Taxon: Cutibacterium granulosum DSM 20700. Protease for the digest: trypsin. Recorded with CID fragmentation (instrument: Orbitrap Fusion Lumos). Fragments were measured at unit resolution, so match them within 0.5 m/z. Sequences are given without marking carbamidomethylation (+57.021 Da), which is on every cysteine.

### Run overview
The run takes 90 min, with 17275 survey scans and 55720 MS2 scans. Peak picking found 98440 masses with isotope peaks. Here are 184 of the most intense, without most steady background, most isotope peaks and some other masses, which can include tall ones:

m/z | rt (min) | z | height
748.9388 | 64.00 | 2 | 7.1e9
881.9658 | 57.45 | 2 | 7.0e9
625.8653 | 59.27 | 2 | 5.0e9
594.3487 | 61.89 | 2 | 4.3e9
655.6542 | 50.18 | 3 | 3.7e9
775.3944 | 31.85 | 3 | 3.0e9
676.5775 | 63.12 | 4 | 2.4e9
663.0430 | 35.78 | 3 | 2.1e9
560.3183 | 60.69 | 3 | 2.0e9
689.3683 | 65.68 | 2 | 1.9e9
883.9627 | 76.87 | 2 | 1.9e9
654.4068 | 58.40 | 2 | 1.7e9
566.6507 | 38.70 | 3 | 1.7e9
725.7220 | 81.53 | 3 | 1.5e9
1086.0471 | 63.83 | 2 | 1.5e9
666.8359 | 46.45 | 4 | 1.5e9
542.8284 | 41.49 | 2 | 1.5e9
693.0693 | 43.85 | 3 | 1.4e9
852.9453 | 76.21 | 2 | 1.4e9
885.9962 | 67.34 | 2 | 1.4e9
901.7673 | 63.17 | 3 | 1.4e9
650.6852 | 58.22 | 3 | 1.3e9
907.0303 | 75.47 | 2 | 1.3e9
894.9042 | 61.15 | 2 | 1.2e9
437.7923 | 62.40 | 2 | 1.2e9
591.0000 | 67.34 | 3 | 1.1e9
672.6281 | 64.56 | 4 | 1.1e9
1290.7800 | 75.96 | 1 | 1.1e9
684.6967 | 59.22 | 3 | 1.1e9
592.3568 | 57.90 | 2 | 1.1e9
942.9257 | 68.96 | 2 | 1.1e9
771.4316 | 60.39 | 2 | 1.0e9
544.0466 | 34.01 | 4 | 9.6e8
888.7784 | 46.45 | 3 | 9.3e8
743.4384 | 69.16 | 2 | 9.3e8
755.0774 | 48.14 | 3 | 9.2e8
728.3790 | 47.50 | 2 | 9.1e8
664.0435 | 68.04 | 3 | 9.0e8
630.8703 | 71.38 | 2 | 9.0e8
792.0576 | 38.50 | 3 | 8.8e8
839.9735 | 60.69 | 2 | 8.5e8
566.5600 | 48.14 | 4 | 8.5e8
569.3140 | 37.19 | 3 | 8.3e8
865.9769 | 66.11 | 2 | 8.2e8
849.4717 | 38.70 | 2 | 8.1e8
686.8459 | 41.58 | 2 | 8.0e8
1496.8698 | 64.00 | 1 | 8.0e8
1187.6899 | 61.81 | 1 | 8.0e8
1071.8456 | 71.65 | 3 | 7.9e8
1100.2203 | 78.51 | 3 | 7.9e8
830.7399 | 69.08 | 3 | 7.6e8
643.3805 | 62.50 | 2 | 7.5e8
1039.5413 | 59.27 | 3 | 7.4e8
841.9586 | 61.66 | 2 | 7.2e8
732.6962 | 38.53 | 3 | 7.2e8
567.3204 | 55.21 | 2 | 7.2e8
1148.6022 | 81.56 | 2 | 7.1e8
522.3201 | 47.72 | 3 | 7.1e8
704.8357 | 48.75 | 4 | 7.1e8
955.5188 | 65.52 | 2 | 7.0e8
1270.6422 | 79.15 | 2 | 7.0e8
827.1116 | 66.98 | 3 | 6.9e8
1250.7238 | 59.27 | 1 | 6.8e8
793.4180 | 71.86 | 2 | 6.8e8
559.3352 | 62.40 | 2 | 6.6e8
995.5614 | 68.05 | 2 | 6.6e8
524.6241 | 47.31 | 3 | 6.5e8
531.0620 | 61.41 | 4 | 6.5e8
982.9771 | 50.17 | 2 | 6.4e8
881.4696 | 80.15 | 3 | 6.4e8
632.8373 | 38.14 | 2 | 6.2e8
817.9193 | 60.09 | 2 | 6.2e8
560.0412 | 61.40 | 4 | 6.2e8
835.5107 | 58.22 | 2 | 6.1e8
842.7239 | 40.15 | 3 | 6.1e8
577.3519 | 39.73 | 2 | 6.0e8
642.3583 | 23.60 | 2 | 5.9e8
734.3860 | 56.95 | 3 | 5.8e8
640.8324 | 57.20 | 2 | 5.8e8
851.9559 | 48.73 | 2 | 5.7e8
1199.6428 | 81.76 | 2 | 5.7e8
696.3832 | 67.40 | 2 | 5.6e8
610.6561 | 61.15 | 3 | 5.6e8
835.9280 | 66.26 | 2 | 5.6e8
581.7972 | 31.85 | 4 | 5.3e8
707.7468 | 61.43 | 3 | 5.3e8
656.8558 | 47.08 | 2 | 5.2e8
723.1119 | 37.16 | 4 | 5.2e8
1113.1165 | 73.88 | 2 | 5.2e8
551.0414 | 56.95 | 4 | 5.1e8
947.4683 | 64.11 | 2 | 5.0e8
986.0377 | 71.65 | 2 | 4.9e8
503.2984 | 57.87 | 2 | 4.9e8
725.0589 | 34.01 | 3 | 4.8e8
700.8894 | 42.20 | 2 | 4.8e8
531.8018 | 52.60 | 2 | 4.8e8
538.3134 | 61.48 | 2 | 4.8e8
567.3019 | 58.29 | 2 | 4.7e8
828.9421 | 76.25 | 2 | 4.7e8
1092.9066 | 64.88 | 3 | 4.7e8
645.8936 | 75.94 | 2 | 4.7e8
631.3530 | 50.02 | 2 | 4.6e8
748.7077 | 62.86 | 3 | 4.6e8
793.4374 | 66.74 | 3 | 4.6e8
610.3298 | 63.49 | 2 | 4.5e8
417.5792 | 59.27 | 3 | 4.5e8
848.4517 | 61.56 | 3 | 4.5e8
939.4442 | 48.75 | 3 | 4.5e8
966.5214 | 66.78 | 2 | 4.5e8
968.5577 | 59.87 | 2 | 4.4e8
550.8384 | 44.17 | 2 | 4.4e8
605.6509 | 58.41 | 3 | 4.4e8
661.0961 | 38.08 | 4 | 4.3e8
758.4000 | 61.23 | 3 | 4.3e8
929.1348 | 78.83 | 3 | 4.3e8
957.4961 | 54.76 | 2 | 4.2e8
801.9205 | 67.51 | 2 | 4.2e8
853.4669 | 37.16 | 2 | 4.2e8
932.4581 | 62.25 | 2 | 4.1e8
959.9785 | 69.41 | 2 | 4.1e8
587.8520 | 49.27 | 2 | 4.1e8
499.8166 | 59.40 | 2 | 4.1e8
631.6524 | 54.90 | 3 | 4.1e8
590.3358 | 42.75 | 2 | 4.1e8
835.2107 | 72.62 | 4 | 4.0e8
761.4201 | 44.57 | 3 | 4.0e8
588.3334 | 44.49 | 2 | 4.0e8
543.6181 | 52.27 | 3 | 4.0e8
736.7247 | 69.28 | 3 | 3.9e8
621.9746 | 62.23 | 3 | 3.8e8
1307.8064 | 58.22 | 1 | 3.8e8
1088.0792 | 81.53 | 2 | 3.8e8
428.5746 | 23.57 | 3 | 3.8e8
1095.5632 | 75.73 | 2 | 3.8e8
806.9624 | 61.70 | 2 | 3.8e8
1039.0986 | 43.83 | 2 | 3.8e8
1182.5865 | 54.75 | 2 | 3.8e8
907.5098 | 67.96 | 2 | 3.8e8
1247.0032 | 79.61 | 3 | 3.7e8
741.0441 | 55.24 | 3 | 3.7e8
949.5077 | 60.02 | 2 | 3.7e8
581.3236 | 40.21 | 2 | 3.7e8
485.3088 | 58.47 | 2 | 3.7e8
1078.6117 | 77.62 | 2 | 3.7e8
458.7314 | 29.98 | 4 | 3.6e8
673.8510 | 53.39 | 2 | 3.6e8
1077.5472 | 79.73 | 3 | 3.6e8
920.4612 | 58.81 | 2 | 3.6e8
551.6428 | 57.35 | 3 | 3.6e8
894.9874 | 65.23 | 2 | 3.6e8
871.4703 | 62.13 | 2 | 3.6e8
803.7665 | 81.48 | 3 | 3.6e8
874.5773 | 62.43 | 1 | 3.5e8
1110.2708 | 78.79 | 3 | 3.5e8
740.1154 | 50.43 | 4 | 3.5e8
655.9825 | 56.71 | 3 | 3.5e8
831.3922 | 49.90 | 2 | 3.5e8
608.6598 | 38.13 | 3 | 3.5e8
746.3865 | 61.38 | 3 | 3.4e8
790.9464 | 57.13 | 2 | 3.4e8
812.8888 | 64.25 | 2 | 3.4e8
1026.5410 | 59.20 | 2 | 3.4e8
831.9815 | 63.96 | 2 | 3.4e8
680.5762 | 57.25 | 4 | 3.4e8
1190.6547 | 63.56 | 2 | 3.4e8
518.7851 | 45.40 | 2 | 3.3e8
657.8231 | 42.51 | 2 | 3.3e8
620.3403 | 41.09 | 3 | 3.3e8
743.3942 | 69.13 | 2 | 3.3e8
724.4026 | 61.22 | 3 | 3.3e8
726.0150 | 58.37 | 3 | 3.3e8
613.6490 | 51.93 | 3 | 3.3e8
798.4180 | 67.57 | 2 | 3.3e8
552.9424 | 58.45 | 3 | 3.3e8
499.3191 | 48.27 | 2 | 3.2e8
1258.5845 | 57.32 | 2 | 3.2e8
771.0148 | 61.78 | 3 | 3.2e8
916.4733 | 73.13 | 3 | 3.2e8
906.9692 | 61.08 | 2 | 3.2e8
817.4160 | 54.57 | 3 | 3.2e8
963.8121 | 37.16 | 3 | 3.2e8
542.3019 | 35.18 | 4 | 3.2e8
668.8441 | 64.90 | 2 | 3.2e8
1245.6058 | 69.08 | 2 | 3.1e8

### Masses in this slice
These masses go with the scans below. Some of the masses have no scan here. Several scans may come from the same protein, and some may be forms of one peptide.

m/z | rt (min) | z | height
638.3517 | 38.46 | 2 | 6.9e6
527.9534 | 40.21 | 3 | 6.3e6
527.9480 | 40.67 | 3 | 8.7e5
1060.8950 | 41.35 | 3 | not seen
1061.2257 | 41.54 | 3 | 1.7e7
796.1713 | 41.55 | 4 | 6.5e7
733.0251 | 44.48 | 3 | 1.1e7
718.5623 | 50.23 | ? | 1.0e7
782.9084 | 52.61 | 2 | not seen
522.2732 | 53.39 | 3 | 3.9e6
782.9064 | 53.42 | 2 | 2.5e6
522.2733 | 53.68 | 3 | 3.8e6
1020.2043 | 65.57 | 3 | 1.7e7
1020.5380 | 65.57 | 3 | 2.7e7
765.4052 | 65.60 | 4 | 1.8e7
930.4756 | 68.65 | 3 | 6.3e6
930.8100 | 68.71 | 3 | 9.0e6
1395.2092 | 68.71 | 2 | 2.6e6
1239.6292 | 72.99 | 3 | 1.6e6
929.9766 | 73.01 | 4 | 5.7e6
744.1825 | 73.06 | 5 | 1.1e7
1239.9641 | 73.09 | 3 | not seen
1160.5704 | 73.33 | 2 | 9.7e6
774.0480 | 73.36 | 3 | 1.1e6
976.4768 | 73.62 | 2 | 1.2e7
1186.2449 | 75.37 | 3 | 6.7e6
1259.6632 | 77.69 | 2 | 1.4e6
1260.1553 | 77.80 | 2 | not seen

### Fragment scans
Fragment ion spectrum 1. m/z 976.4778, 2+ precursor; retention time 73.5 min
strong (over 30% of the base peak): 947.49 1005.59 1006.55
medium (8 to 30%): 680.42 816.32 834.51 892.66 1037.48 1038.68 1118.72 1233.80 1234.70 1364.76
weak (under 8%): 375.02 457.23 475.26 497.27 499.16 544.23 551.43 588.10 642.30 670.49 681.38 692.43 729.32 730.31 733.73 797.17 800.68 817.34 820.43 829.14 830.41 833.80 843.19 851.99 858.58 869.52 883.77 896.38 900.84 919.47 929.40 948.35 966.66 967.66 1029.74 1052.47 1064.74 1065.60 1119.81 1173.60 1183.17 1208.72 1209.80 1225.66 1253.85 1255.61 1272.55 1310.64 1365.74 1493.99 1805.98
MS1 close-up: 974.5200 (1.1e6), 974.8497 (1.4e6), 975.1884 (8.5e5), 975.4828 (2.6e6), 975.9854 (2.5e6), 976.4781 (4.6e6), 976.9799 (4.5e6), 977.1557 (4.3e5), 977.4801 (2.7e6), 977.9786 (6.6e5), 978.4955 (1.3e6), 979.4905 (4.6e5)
Peak labels: y4 (551.43), y5 (680.42), y8 (1005.59), y9 (1118.72), y10 (1233.80), y11 (1364.76), b7 (834.51), b8 (947.49), b10 (1173.60), b11 (1272.55), b15 (1805.98), b7-H2O (816.32), precursor-H2O^2 (967.66), y5 iso1 (681.38), b7-H2O iso1 (817.34), b8 iso1 (948.35), y8 iso1 (1006.55), y9 iso1 (1119.81), y10 iso1 (1234.70), y11 iso1 (1365.74)
Possible peptides:
  IDVMEMDLPEVEQLYK [99%]
Protein: Arginine--tRNA ligase (argS, A0A9X5LTM4)

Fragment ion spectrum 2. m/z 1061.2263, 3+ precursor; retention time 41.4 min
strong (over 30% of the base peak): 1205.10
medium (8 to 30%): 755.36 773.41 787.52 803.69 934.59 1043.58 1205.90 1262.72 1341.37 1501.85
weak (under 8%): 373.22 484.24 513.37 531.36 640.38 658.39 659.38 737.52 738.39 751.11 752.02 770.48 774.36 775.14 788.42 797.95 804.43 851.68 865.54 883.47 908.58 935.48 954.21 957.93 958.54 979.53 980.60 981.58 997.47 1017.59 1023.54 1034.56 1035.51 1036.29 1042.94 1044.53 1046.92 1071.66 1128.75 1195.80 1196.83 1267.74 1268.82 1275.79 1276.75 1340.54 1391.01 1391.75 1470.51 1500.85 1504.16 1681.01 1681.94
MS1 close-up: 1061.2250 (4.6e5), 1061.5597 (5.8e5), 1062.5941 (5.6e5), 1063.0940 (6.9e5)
Peak labels: y6 (659.38), y7 (787.52), y8 (934.59), y9 (1071.66), y10 (1128.75), y11 (1275.79), y13 (1500.85), y13^2 (751.11), y15^2 (865.54), y21^2 (1205.10), y27^2 (1470.51), b7 (658.39), b8 (773.41), b18^2 (954.21), y7-NH3 (770.48), b5-H2O (484.24), b7-H2O (640.38), b8-H2O (755.36), a6 (531.36), b8 iso1 (774.36), y7 iso1 (788.42), y8 iso1 (935.48), y11 iso1 (1276.75)
Possible peptides:
  IESATGVDPQ(deam)LRPSTKPQFGHFQSNVALR [50%]
  IESATGVDPQLRPSTKPQ(deam)FGHFQSNVALR [25%]
  IESATGVDPQLR(cit)PSTKPQFGHFQSNVALR [5%]
Same sequence; the site is what is uncertain.
Protein: Arginine--tRNA ligase (argS, A0A9X5LTM4)

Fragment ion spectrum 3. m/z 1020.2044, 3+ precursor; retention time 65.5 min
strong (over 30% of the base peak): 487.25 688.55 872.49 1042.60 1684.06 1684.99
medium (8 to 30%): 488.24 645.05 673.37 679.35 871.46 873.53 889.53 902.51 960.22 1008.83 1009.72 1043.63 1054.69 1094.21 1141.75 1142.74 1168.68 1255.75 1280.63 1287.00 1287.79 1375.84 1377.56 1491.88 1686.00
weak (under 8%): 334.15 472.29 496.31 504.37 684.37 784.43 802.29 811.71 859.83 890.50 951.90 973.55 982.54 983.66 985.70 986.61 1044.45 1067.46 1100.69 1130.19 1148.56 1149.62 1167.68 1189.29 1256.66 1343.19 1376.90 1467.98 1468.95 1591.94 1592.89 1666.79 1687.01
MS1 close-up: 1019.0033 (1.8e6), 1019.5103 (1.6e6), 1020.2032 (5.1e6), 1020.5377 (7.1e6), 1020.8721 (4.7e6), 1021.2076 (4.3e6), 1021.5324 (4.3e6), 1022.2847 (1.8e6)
Peak labels: y4 (487.25), y6 (673.37), y8 (872.49), y9 (985.70), y10 (1042.60), y11 (1141.75), y13 (1375.84), y13^2 (688.55), y15 (1591.94), y17^2 (902.51), y18^2 (960.22), b4 (472.29), b6 (684.37), b12 (1255.75), b14 (1467.98), b16 (1684.06), b21^2 (1094.21), b25^2 (1287.00), y7-NH3 (784.43), y4 iso1 (488.24), y8 iso1 (873.53), y10 iso1 (1043.63), y11 iso1 (1142.74), b12 iso1 (1256.66), y13 iso1 (1376.90), b14 iso1 (1468.95), y15 iso1 (1592.89), b16 iso1 (1684.99)
Possible peptides:
  LRSDVLAQVASDLVTDPHVGIAQADSPQR [99%]
Protein: Arginine--tRNA ligase (argS, A0A9X5LTM4)

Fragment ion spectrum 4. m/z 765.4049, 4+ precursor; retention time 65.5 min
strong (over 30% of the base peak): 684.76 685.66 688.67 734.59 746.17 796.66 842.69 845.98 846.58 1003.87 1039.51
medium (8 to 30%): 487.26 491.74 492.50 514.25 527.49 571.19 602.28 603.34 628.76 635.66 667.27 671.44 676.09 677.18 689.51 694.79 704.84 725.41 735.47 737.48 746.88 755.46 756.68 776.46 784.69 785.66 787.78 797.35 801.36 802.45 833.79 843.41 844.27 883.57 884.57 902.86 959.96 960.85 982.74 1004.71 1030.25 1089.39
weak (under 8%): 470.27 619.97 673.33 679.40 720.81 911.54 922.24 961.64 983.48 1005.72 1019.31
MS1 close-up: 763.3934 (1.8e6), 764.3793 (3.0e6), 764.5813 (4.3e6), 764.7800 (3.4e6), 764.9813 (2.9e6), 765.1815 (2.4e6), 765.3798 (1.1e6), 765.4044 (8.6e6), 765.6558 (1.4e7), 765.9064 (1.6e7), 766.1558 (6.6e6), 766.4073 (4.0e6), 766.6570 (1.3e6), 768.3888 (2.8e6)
Same neutral mass as scan 3, at another charge and at about the same time. Recurring here: scan 3's y4, y6, y13^2 and y17^2.
Peak labels: y4 (487.26), y5 (602.28), y6 (673.33), y7 (801.36), y13^2 (688.67), y14^2 (746.17), y15^2 (796.66), y16^2 (845.98), y17^2 (902.86), y19^2 (1003.87), y20^2 (1039.51), b7 (755.46), b8 (883.57), b10^2 (527.49), b14^2 (734.59), b16^2 (842.69), y4-NH3 (470.27), y18^2 or b18^2 (959.96), b9 or y28^3 (982.74), y5 iso1 (603.34), b8 iso1 (884.57)
Possible peptides:
  LRSDVLAQVASDLVTDPHVGIAQADSPQR [99%]
Protein: Arginine--tRNA ligase (argS, A0A9X5LTM4)

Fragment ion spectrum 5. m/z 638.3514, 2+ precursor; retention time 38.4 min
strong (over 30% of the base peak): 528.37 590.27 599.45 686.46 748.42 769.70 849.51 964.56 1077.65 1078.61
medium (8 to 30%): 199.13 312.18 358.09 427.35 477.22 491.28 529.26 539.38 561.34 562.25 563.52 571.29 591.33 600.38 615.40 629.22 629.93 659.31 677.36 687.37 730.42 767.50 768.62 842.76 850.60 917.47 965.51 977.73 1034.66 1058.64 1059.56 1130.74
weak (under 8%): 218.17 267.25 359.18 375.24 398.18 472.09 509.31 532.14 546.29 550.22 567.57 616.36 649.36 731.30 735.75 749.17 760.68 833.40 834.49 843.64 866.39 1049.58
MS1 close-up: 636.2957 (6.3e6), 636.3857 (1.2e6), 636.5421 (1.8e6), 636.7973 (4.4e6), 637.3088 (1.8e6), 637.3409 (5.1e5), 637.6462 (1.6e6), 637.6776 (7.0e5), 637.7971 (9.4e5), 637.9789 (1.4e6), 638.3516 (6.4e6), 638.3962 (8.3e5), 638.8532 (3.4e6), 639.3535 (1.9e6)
Peak labels: y2 (218.17), y5 (528.37), y6 (599.45), y7 (686.46), y8 (849.51), y9 (964.56), y10 (1077.65), y10^2 (539.38), b2 (199.13), b3 (312.18), b4 (427.35), b5 (590.27), b6 (677.36), b7 (748.42), b10 (1058.64), b6-H2O (659.31), b7-H2O (730.42), a6 (649.36), precursor-H2O^2 (629.22), y5 iso1 (529.26), b5 iso1 (591.33), y6 iso1 (600.38), y7 iso1 (687.37), b7-H2O iso1 (731.30), y8 iso1 (850.60), y9 iso1 (965.51), b10 iso1 (1059.56), y10 iso1 (1078.61)
Possible peptides:
  VVIDYSAPNVAK [99%]
Protein: Arginine--tRNA ligase (argS, A0A9X5LTM4)

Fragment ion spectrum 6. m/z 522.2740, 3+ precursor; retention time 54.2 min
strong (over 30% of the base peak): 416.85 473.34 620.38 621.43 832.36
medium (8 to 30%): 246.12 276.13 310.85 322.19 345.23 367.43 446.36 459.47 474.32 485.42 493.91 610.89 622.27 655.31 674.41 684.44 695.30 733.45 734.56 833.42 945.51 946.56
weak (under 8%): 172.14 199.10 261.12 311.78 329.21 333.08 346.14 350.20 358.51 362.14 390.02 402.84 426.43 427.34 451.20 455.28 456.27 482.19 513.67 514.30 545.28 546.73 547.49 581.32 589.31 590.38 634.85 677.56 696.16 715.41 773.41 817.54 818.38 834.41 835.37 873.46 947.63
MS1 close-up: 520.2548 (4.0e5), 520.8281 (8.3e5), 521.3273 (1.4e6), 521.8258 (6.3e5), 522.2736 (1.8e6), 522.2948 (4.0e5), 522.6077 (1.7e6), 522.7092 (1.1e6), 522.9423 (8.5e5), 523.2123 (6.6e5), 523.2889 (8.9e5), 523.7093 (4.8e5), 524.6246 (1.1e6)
Peak labels: y2 (246.12), y3 (345.23), y4 (473.34), y5 (620.38), y5^2 (310.85), y6 (733.45), y12^3 (485.42), b7 (832.36), b8 (945.51), b10^2 (610.89), y4-H2O (455.28), y6^2 or b6^2 (367.43), b7^2 or y7^2 (416.85), y4 iso1 (474.32), y5 iso1 (621.43), y6 iso1 (734.56), b7 iso1 (833.42), b8 iso1 (946.56)
Possible peptides:
  (pyro)-QAHHFEVLFQVAR [99%]
Protein: Arginine--tRNA ligase (argS, A0A9X5LTM4)

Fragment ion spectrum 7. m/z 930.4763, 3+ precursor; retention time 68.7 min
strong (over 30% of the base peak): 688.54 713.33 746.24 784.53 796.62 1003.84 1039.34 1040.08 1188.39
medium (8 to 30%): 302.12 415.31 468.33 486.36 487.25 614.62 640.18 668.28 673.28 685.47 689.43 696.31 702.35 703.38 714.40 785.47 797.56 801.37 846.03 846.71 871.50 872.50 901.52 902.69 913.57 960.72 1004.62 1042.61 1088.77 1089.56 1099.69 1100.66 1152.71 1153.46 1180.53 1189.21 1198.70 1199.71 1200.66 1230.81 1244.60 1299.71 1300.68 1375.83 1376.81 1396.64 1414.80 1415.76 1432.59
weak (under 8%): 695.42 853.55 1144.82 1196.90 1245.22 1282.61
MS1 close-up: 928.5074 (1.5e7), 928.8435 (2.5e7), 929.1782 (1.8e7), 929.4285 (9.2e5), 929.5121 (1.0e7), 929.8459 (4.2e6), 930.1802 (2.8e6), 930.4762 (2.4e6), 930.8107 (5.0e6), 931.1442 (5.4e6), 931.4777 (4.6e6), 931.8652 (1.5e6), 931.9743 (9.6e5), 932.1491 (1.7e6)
Compared with scan 4, the neutral mass is about 269.18 Da lighter. The peaks in common include scan 4's y7, y13^2, y14^2, y15^2, y16^2, y17^2, y19^2 and y20^2. Shifted by that mass: that scan's b7 to 486.36 (b5 here).
Peak labels: y4 (487.25), y6 (673.28), y7 (801.37), y8 (872.50), y10 (1042.61), y13 (1375.83), y13^2 (688.54), y14^2 (746.24), y15^2 (796.62), y16^2 (846.03), y17^2 (902.69), y19^2 (1003.84), y20^2 (1039.34), y21^2 (1088.77), y23^2 (1188.39), b3 (302.12), b4 (415.31), b5 (486.36), b7 (713.33), b8 (784.53), b9 (871.50), b11 (1099.69), b12 (1198.70), b13 (1299.71), b14 (1414.80), b5-H2O (468.33), b7-H2O (695.42), b9-H2O (853.55), b13-NH3 (1282.61), a7 (685.47), y24^2 or b25^2 (1244.60), b7 iso1 (714.40), b8 iso1 (785.47), b12 iso1 (1199.71), b13 iso1 (1300.68), y13 iso1 (1376.81), b14 iso1 (1415.76)
Possible peptides:
  SDVLAQVASDLVTDPHVGIAQADSPQR [99%]
Protein: Arginine--tRNA ligase (argS, A0A9X5LTM4)

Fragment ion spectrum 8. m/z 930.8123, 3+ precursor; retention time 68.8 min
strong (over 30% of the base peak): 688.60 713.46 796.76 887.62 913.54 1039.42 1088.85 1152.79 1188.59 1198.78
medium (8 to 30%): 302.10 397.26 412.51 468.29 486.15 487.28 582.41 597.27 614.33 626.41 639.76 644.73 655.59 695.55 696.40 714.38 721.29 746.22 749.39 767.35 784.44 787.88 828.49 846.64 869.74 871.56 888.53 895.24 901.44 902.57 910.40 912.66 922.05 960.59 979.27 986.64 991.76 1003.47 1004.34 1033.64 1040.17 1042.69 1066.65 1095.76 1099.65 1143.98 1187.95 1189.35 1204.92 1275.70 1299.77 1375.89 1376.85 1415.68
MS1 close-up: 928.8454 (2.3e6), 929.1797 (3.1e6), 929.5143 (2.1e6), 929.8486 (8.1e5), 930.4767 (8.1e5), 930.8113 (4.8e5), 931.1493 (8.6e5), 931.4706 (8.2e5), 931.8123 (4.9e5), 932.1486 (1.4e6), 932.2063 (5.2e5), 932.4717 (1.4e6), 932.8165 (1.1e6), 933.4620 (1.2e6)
Peak labels: y10 (1042.69), y13 (1375.89), y13^2 (688.60), y14^2 (746.22), y15^2 (796.76), y17^2 (902.57), y19^2 (1003.47), y20^2 (1039.42), y21^2 (1088.85), y22^2 (1152.79), y23^2 (1188.59), b5 (486.15), b6 (614.33), b7 (713.46), b8 (784.44), b9 (871.56), b10 (986.64), b11 (1099.65), b12 (1198.78), b13 (1299.77), b4-H2O (397.26), b5-H2O (468.29), b6-NH3 (597.27), y13 iso1 (1376.85)
Possible peptides:
  SDVLAQVASDLVTDPHVGIAQADSPQR at M+1 [95%]
Protein: Arginine--tRNA ligase (argS, A0A9X5LTM4)

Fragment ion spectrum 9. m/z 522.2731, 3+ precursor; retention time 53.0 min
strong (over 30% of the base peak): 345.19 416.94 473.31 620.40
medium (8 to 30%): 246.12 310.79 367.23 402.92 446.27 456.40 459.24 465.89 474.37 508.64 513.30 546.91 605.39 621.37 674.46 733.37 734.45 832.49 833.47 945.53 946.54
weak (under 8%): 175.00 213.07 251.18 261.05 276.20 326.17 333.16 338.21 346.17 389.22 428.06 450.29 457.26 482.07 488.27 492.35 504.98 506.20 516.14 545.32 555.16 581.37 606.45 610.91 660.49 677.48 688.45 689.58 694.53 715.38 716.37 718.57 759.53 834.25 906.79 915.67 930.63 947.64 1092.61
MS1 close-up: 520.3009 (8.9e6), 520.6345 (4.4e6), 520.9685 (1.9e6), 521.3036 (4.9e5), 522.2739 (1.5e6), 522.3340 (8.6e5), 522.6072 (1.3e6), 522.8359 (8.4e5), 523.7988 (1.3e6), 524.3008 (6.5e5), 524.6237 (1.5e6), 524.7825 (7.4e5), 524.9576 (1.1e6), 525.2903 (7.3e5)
Same precursor as scan 6. Shared peaks include scan 6's b8, b10^2, y2, y3, y4, y5 and y5^2.
Peak labels: y1 (175.00), y2 (246.12), y3 (345.19), y4 (473.31), y5 (620.40), y5^2 (310.79), b8 (945.53), b9 (1092.61), b9^2 (546.91), b10^2 (610.91), b11^2 (660.49), b6^2 or y6^2 (367.23), y7^2 or b7^2 (416.94), b6 or y6 (733.37), y7 or b7 (832.49), y4 iso1 (474.37), y5 iso1 (621.37), b8 iso1 (946.54)
Possible peptides:
  (pyro)-QAHHFEVLFQVAR [99%]
Protein: Arginine--tRNA ligase (argS, A0A9X5LTM4)

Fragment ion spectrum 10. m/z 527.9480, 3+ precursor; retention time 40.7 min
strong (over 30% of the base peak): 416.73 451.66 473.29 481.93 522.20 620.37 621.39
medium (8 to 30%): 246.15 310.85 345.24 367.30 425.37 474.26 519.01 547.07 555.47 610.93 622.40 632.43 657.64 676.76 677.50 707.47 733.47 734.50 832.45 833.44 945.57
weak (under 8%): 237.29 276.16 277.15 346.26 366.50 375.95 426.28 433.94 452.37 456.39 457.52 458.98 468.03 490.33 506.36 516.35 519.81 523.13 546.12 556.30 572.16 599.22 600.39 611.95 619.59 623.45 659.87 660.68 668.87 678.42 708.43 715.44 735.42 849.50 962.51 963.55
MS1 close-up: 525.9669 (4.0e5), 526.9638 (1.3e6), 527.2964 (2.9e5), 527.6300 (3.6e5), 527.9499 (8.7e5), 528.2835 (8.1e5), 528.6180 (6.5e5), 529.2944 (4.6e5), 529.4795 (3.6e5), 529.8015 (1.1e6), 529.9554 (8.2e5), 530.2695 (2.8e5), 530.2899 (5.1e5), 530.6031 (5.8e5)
Relative to scan 6, the neutral mass is about 17.02 Da heavier. The peaks in common include scan 6's y2, y3, y4, y5, y5^2 and y6. Moved by the same mass: scan 6's b7 to 849.50, b8 to 962.51.
Peak labels: y2 (246.15), y3 (345.24), y4 (473.29), y5 (620.37), y5^2 (310.85), y6 (733.47), y7 (832.45), y7^2 (416.73), b7 (849.50), b7^2 (425.37), b8 (962.51), b8^2 (481.93), b9^2 (555.47), b11^2 (668.87), precursor-H2O^3 (522.20), y7 iso1 (833.44), b8 iso1 (963.55)
Possible peptides:
  QAHHFEVLFQVAR [99%]
Protein: Arginine--tRNA ligase (argS, A0A9X5LTM4)

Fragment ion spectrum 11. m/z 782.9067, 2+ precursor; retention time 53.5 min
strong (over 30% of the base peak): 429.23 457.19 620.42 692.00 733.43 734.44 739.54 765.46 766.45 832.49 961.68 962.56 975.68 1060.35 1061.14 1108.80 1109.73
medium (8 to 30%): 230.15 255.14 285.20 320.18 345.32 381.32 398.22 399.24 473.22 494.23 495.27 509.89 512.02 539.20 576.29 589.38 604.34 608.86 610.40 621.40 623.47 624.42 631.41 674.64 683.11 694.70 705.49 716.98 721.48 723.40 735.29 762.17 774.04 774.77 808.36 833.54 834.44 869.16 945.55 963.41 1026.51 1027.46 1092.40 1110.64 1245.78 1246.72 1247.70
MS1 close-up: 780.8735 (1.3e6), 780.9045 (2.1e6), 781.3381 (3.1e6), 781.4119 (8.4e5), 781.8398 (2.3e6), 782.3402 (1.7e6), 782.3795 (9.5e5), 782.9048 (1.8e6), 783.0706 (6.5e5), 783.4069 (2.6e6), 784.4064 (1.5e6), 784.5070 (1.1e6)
The same neutral mass as scan 6, in a different charge state. Recurring here: that scan's b8, y3 and y5.
Peak labels: y3 (345.32), y5 (620.42), y8 (961.68), y9 (1108.80), y10 (1245.78), y10^2 (623.47), y11^2 (692.00), b3 (320.18), b4 (457.19), b5 (604.34), b8 (945.55), a4 (429.23), a5 (576.29), y4 or b8^2 (473.22), y6 or b6 (733.43), y7 or b7 (832.49), precursor-H2O^2 (774.04), y5 iso1 (621.40), y10 iso1 (1246.72)
Possible peptides:
  (pyro)-QAHHFEVLFQVAR [99%]
Protein: Arginine--tRNA ligase (argS, A0A9X5LTM4)

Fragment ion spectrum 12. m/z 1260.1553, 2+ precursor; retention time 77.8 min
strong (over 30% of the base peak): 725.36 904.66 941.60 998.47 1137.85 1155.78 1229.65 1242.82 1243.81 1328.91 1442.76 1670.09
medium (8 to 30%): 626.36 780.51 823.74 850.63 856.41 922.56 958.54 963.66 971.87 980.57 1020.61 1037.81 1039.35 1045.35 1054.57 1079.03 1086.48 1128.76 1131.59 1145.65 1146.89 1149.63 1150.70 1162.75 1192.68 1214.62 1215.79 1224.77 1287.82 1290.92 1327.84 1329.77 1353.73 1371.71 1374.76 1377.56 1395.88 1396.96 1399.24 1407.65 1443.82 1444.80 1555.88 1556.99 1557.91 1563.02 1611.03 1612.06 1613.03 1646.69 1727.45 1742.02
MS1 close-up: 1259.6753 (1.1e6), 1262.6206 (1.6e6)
Peak labels: y8 (958.54), y11 (1229.65), y12 (1328.91), y13 (1443.82), y14 (1556.99), y15 (1670.09), b7 (850.63), b8 (963.66), b11 (1290.92), b20^2 (1137.85), y12 iso1 (1329.77), y13 iso1 (1444.80), y14 iso1 (1557.91)
Possible peptides:
  TLQIWHALIDVSLAGFN(deam)ETYAR [35%]
Protein: Arginine--tRNA ligase (argS, A0A9X5LTM4), if the peptide is right

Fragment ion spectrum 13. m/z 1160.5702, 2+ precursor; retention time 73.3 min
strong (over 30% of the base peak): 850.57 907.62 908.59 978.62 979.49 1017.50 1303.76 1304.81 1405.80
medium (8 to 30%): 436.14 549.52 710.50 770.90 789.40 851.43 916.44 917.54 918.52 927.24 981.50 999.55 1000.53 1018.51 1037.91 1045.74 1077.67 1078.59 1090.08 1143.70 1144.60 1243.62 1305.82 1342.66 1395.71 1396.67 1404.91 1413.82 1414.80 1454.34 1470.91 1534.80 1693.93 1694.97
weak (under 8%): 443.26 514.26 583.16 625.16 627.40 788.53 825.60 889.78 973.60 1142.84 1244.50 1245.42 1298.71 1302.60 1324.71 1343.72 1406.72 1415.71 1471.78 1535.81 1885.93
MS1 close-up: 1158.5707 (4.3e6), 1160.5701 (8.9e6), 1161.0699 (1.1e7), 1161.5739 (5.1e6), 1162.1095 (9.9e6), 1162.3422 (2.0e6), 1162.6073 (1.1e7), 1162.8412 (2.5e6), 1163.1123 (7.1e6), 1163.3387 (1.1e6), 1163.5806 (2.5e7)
Peak labels: y3 (436.14), y4 (549.52), y7 (850.57), y8 (907.62), y9 (978.62), y10 (1077.67), y12 (1303.76), y13 (1404.91), y15 (1693.93), b5 (514.26), b6 (627.40), b8 (916.44), b9 (1017.50), b11 (1243.62), b12 (1342.66), b13 (1413.82), b14 (1470.91), b9-H2O (999.55), b12-H2O (1324.71), b13-H2O (1395.71), y7 iso1 (851.43), y8 iso1 (908.59), y9 iso1 (979.49), b9 iso1 (1018.51), y10 iso1 (1078.59), b11 iso1 (1244.50), y12 iso1 (1304.81), b12 iso1 (1343.72), b13 iso1 (1414.80), b14 iso1 (1471.78), y15 iso1 (1694.97)
Possible peptides:
  LDVADLCETPEVAGPGFINFR [99%]
Protein: Arginine--tRNA ligase (argS, A0A9X5LTM4)

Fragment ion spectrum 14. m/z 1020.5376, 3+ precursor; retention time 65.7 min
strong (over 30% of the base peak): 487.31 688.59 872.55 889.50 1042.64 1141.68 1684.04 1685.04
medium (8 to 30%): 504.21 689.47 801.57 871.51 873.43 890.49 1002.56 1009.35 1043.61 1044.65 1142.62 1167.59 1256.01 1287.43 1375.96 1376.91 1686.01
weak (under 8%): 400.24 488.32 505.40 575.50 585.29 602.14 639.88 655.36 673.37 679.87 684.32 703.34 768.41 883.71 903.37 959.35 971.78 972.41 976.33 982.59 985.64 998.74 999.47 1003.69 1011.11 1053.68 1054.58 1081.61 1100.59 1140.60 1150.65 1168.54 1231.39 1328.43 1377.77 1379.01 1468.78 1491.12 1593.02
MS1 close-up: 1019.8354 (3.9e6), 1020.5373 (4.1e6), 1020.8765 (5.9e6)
Peak labels: y3 (400.24), y4 (487.31), y6 (673.37), y7 (801.57), y8 (872.55), y9 (985.64), y10 (1042.64), y11 (1141.68), y13 (1375.96), y13^2 (688.59), b8 (883.71), b9 (982.59), b10 (1053.68), b11 (1140.60), b12 (1256.01), b16 (1684.04), b19^2 (1009.35), y5-NH3 (585.29), y6-H2O (655.36), y4 iso1 (488.32), y8 iso1 (873.43), y10 iso1 (1043.61), b10 iso1 (1054.58), y11 iso1 (1142.62), y13 iso1 (1376.91), b16 iso1 (1685.04)
Possible peptides:
  LRSDVLAQVASDLVTDPHVGIAQADSPQR at M+1 [99%]
Protein: Arginine--tRNA ligase (argS, A0A9X5LTM4)

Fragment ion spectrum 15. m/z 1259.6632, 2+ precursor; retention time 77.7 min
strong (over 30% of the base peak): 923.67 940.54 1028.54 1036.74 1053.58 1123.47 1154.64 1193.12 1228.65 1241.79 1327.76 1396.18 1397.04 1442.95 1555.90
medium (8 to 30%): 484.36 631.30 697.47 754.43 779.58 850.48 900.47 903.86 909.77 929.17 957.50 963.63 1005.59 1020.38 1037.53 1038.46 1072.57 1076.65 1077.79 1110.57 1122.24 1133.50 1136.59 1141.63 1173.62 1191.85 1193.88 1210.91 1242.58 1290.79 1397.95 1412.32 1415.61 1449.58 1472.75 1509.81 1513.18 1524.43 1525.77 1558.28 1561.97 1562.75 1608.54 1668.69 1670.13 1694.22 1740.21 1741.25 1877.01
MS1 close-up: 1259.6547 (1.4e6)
Peak labels: y7 (900.47), y8 (957.50), y9 (1028.54), y10 (1141.63), y11 (1228.65), y12 (1327.76), y13 (1442.95), y14 (1555.90), y17 (1877.01), b6 (779.58), b7 (850.48), b8 (963.63), b9 (1076.65), b10 (1191.85), b11 (1290.79), b14 (1561.97), b10-H2O (1173.62), b17^2 or y8-NH3 (940.54), b9 iso1 (1077.79)
Possible peptides:
  TLQIWHALIDVSLAGFNETYAR [99%]
Protein: Arginine--tRNA ligase (argS, A0A9X5LTM4)

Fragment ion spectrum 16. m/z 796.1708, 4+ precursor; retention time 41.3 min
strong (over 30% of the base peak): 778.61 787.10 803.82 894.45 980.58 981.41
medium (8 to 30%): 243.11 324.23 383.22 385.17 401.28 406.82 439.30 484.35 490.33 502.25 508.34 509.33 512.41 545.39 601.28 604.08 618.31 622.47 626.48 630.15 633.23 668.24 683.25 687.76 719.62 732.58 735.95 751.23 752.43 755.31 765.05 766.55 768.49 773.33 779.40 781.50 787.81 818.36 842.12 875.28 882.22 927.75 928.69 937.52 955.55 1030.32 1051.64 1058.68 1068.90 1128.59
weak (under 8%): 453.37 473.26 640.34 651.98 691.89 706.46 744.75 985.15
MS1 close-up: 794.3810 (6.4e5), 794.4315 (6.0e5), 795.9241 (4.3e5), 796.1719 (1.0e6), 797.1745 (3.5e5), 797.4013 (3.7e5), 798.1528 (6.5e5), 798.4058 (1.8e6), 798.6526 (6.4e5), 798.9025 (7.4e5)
Peak labels: y7 (787.10), y10 (1128.59), y21^3 (803.82), y25^3 (927.75), b2 (243.11), b4 (401.28), b5 (502.25), b8 (773.33), b4-H2O (383.22), b7-H2O (640.34), b8-H2O (755.31), y27^3 or b10-H2O (980.58)
Possible peptides:
  IESATGVDPQLRPSTKPQFGHFQSNVALR at M+1 [85%]
Protein: Arginine--tRNA ligase (argS, A0A9X5LTM4)

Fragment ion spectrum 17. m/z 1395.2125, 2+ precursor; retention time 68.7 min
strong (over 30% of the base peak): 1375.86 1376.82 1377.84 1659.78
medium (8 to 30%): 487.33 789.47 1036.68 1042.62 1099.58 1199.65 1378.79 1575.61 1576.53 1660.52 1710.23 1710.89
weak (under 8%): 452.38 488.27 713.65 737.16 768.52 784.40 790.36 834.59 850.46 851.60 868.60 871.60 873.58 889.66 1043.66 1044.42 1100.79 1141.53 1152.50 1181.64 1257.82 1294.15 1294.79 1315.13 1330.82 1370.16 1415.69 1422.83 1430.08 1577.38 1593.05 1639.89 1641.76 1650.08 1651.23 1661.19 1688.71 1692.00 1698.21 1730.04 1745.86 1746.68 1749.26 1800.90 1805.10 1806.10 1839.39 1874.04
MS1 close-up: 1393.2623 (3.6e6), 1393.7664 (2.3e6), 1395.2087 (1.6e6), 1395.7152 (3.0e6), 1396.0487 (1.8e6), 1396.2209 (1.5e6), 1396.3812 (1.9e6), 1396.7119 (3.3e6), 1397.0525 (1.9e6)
The same neutral mass as scan 7, at another charge and at about the same time. Recurring here: that scan's b9, b11, y4, y10 and y13.
Peak labels: y4 (487.33), y10 (1042.62), y11 (1141.53), y13 (1375.86), y25^2 (1294.15), b9 (871.60), b11 (1099.58), b18 (1805.10), b12-NH3 (1181.64), b17-H2O (1730.04), y4 iso1 (488.27), y10 iso1 (1043.66), b18 iso1 (1806.10)
Possible peptides:
  SDVLAQVASDLVTDPHVGIAQADSPQR [90%]
Protein: Arginine--tRNA ligase (argS, A0A9X5LTM4)

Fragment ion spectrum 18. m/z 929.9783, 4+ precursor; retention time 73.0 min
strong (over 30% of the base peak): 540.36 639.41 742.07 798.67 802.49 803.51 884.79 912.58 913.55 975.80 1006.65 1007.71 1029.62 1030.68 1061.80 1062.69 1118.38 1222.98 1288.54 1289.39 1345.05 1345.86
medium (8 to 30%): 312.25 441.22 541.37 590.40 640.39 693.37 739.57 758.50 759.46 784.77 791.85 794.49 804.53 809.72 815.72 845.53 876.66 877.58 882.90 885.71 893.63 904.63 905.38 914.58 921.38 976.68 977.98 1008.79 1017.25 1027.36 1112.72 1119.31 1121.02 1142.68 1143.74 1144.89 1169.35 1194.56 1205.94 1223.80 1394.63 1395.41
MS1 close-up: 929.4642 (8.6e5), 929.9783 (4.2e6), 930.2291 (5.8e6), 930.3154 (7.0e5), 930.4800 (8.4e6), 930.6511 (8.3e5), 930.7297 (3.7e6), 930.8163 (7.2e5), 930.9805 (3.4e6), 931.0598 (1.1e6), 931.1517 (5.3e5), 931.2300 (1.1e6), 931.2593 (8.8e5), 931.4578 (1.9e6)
Peak labels: y2 (312.25), y3 (441.22), y4 (540.36), y5 (639.41), y6 (802.49), y8 (1029.62), y9 (1142.68), y12^2 (739.57), y16^2 (975.80), y18^2 (1061.80), y19^2 (1118.38), y23^3 (904.63), b7 (693.37), b8 (794.49), b9 (893.63), b10 (1006.65), b13 (1345.86), b14^2 (742.07), b15^2 (798.67), b17^2 (884.79), b18^2 (977.98), b21^2 (1121.02), b22^2 (1194.56), b23^2 (1222.98), b23^3 (815.72), b24^2 (1288.54), b25^2 (1345.05), b26^2 (1394.63), y7-H2O (912.58), y7-NH3 (913.55), y4 iso1 (541.37), y5 iso1 (640.39), y6 iso1 (803.51), y7-NH3 iso1 (914.58), b10 iso1 (1007.71), y8 iso1 (1030.68), y9 iso1 (1143.74)
Possible peptides:
  VLSAQGHTVIPQNHIGDWGTQFGMLVQYVVEHR [99%]
Protein: Arginine--tRNA ligase (argS, A0A9X5LTM4)

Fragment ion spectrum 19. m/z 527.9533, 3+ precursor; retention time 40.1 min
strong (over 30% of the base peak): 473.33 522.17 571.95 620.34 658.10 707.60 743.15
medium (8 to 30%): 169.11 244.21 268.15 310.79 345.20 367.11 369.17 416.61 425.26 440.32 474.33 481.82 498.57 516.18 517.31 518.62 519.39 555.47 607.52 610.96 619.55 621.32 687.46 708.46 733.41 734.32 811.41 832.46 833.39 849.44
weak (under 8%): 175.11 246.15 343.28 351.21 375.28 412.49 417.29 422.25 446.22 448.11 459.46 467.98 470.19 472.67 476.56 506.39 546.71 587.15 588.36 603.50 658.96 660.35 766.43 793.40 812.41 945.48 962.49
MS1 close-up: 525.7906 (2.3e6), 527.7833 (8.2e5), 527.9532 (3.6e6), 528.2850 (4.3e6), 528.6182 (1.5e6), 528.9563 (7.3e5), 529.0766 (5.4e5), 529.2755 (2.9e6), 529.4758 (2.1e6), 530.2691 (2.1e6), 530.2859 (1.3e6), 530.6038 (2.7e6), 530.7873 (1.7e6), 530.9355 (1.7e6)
Same precursor as scan 10. Recurring here: scan 10's b9^2, y2, y3, y4, y5, y5^2, y6 and y7.
Peak labels: y1 (175.11), y2 (246.15), y3 (345.20), y4 (473.33), y5 (620.34), y5^2 (310.79), y6 (733.41), y7 (832.46), b3^2 (169.11), b7 (849.44), b7^2 (425.26), b8 (962.49), b9^2 (555.47), b10^2 (619.55), b8-NH3 (945.48), precursor-H2O^3 (522.17), y4 iso1 (474.33), y7 iso1 (833.39)
Possible peptides:
  QAHHFEVLFQVAR [90%]
Protein: Arginine--tRNA ligase (argS, A0A9X5LTM4)

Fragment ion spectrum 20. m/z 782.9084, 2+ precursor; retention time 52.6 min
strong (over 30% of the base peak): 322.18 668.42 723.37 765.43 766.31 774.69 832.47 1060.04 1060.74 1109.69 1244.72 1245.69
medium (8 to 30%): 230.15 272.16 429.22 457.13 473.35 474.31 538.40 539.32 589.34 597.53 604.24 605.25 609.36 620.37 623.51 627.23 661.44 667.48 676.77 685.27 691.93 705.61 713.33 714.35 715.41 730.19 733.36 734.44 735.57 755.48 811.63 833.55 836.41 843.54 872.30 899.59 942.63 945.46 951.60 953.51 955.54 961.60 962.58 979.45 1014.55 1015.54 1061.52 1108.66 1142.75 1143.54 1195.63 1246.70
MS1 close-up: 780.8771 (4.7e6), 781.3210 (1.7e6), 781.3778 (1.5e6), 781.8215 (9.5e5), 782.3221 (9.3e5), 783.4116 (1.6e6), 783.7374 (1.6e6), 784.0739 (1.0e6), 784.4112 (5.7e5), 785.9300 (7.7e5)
The same neutral mass as scan 6, at another charge, but 2 min earlier. Recurring here: scan 6's b8, y4 and y5.
Peak labels: y4 (473.35), y5 (620.37), y7 (832.47), y8 (961.60), y9 (1108.66), y10 (1245.69), y10^2 (623.51), y11^2 (691.93), b4 (457.13), b5 (604.24), b8 (945.46), a4 (429.22), b6-H2O or y6-H2O (715.41), b6 or y6 (733.36), y7 iso1 (833.55), y10 iso1 (1246.70)
Possible peptides:
  (pyro)-QAHHFEVLFQVAR [99%]
Protein: Arginine--tRNA ligase (argS, A0A9X5LTM4)

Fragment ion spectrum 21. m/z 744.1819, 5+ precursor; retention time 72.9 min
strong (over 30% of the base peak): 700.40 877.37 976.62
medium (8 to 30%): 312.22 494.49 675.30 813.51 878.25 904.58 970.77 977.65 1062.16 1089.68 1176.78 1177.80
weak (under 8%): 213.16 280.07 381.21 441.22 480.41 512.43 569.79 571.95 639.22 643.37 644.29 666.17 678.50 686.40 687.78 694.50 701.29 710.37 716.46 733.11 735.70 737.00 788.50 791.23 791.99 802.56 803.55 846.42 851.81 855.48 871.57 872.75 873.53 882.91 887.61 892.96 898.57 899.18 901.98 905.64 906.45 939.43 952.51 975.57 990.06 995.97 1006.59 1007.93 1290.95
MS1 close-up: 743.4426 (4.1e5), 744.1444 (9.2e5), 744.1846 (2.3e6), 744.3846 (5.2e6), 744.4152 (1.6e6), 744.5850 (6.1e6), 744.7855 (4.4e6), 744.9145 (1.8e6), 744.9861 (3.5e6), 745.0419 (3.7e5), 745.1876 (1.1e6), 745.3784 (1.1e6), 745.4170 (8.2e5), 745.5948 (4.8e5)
The same neutral mass as scan 18, at another charge and at about the same time. Shared peaks include scan 18's b10, y2, y3, y5, y6 and y23^3.
Peak labels: y2 (312.22), y3 (441.22), y5 (639.22), y6 (802.56), y23^3 (904.58), b2 (213.16), b10 (1006.59), b7-H2O (675.30)
Possible peptides:
  VLSAQGHTVIPQNHIGDWGTQFGMLVQYVVEHR [90%]
Protein: Arginine--tRNA ligase (argS, A0A9X5LTM4)

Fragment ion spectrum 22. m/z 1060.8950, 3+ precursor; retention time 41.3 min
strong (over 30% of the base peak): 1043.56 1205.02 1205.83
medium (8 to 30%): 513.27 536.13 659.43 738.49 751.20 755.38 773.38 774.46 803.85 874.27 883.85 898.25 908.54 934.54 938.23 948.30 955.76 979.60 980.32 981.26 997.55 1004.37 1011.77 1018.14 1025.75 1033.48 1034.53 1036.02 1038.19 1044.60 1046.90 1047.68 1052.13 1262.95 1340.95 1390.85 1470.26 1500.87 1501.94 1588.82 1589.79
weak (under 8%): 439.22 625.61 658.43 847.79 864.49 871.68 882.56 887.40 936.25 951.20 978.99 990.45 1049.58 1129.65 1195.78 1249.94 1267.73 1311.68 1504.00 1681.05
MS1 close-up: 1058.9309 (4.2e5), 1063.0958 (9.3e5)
Peak labels: y6 (659.43), y8 (934.54), y13 (1500.87), y13^2 (751.20), y18^2 (1036.02), y21^2 (1205.02), y21^3 (803.85), y23^2 (1311.68), y25^2 (1390.85), y26^3 (951.20), y27^2 (1470.26), b7 (658.43), b8 (773.38), b12 (1267.73), b16 (1681.05), b28^2 (1504.00), y21-H2O^2 (1195.78), b8-H2O (755.38), b19-H2O^2 (1018.14), y27^3 or b10-H2O (980.32), b8 iso1 (774.46)
Possible peptides:
  IESATGVDPQLRPSTKPQFGHFQSNVALR [90%]
Protein: Arginine--tRNA ligase (argS, A0A9X5LTM4)

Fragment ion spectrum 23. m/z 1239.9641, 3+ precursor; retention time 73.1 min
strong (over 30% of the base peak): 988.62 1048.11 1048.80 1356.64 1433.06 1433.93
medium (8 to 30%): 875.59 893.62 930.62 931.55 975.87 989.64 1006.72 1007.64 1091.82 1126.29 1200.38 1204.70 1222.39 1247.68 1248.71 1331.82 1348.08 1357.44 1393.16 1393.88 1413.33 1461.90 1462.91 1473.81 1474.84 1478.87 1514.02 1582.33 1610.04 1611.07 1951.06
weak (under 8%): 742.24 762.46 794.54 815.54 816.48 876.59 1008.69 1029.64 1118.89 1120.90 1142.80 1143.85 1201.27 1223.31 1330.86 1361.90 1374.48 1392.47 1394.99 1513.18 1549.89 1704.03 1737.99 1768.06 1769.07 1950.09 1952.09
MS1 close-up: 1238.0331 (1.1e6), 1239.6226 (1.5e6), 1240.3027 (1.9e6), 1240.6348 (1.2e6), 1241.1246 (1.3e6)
Peak labels: y9 (1143.85), y11 (1331.82), y12 (1478.87), y16 (1951.06), y19^2 (1118.89), y23^2 (1356.64), y24^2 (1413.33), y25^2 (1462.91), y26^2 (1513.18), y28^2 (1610.04), b8 (794.54), b9 (893.62), b10 (1006.72), b17 (1768.06), b21^2 (1120.90), b23^3 (815.54), b31^2 (1704.03), b10-H2O (988.62), b17-H2O^2 or b9-H2O (875.59), y16^2 or y25^3 (975.87), b10-H2O iso1 (989.64), b10 iso1 (1007.64), b17 iso1 (1769.07), y16 iso1 (1952.09)
Possible peptides:
  VLSAQGHTVIPQNHIGDWGTQFGMLVQ(deam)YVVEHR [25%]
  VLSAQGHTVIPQNHIGDWGTQ(deam)FGMLVQYVVEHR [25%]
  VLSAQGHTVIPQN(deam)HIGDWGTQFGMLVQYVVEHR [15%]
  VLSAQGHTVIPQ(deam)NHIGDWGTQFGMLVQYVVEHR [10%]
Same sequence; the site is what is uncertain.
Protein: Arginine--tRNA ligase (argS, A0A9X5LTM4), if the peptide is right

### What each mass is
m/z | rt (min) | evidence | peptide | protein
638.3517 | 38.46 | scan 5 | VVIDYSAPNVAK | argS
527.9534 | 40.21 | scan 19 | QAHHFEVLFQVAR | argS
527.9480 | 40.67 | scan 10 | QAHHFEVLFQVAR | argS
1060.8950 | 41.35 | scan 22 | IESATGVDPQLRPSTKPQFGHFQSNVALR | argS
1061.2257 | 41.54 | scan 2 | IESATGVDPQ(deam)LRPSTKPQFGHFQSNVALR (site uncertain) | argS
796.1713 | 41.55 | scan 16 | IESATGVDPQLRPSTKPQFGHFQSNVALR at M+1 | argS
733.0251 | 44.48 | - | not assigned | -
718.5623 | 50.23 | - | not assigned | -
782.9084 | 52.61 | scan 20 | (pyro)-QAHHFEVLFQVAR | argS
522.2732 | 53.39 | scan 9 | (pyro)-QAHHFEVLFQVAR | argS
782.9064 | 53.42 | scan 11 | (pyro)-QAHHFEVLFQVAR | argS
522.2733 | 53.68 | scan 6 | (pyro)-QAHHFEVLFQVAR | argS
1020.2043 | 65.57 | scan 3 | LRSDVLAQVASDLVTDPHVGIAQADSPQR | argS
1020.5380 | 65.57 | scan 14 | LRSDVLAQVASDLVTDPHVGIAQADSPQR at M+1 | argS
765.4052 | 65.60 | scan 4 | LRSDVLAQVASDLVTDPHVGIAQADSPQR | argS
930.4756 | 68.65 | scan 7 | SDVLAQVASDLVTDPHVGIAQADSPQR | argS
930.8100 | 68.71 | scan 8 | SDVLAQVASDLVTDPHVGIAQADSPQR at M+1 | argS
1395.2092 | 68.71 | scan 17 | SDVLAQVASDLVTDPHVGIAQADSPQR | argS
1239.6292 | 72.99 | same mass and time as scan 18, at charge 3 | VLSAQGHTVIPQNHIGDWGTQFGMLVQYVVEHR | argS
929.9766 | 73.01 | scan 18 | VLSAQGHTVIPQNHIGDWGTQFGMLVQYVVEHR | argS
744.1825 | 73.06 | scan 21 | VLSAQGHTVIPQNHIGDWGTQFGMLVQYVVEHR | argS
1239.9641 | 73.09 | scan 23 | VLSAQGHTVIPQNHIGDWGTQFGMLVQ(deam)YVVEHR (only a guess) | argS, if the peptide is right
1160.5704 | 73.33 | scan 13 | LDVADLCETPEVAGPGFINFR | argS
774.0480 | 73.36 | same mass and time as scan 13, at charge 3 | LDVADLCETPEVAGPGFINFR | argS
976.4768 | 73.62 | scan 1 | IDVMEMDLPEVEQLYK | argS
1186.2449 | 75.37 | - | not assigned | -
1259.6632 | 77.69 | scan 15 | TLQIWHALIDVSLAGFNETYAR | argS
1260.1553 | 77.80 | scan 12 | TLQIWHALIDVSLAGFN(deam)ETYAR (only a guess) | argS, if the peptide is right

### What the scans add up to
- Scans 1, 2, 3, 4, 5, 6, 7, 8, 9, 10, 11, 13, 14, 15, 16, 17, 18, 19, 20, 21 and 22: 9 peptides of Arginine--tRNA ligase (argS, A0A9X5LTM4). These scans cover residues 40-68, 88-149, 168-216, 246-267 and 357-369 of its 584 residues. Scans 12 and 23 may belong here too.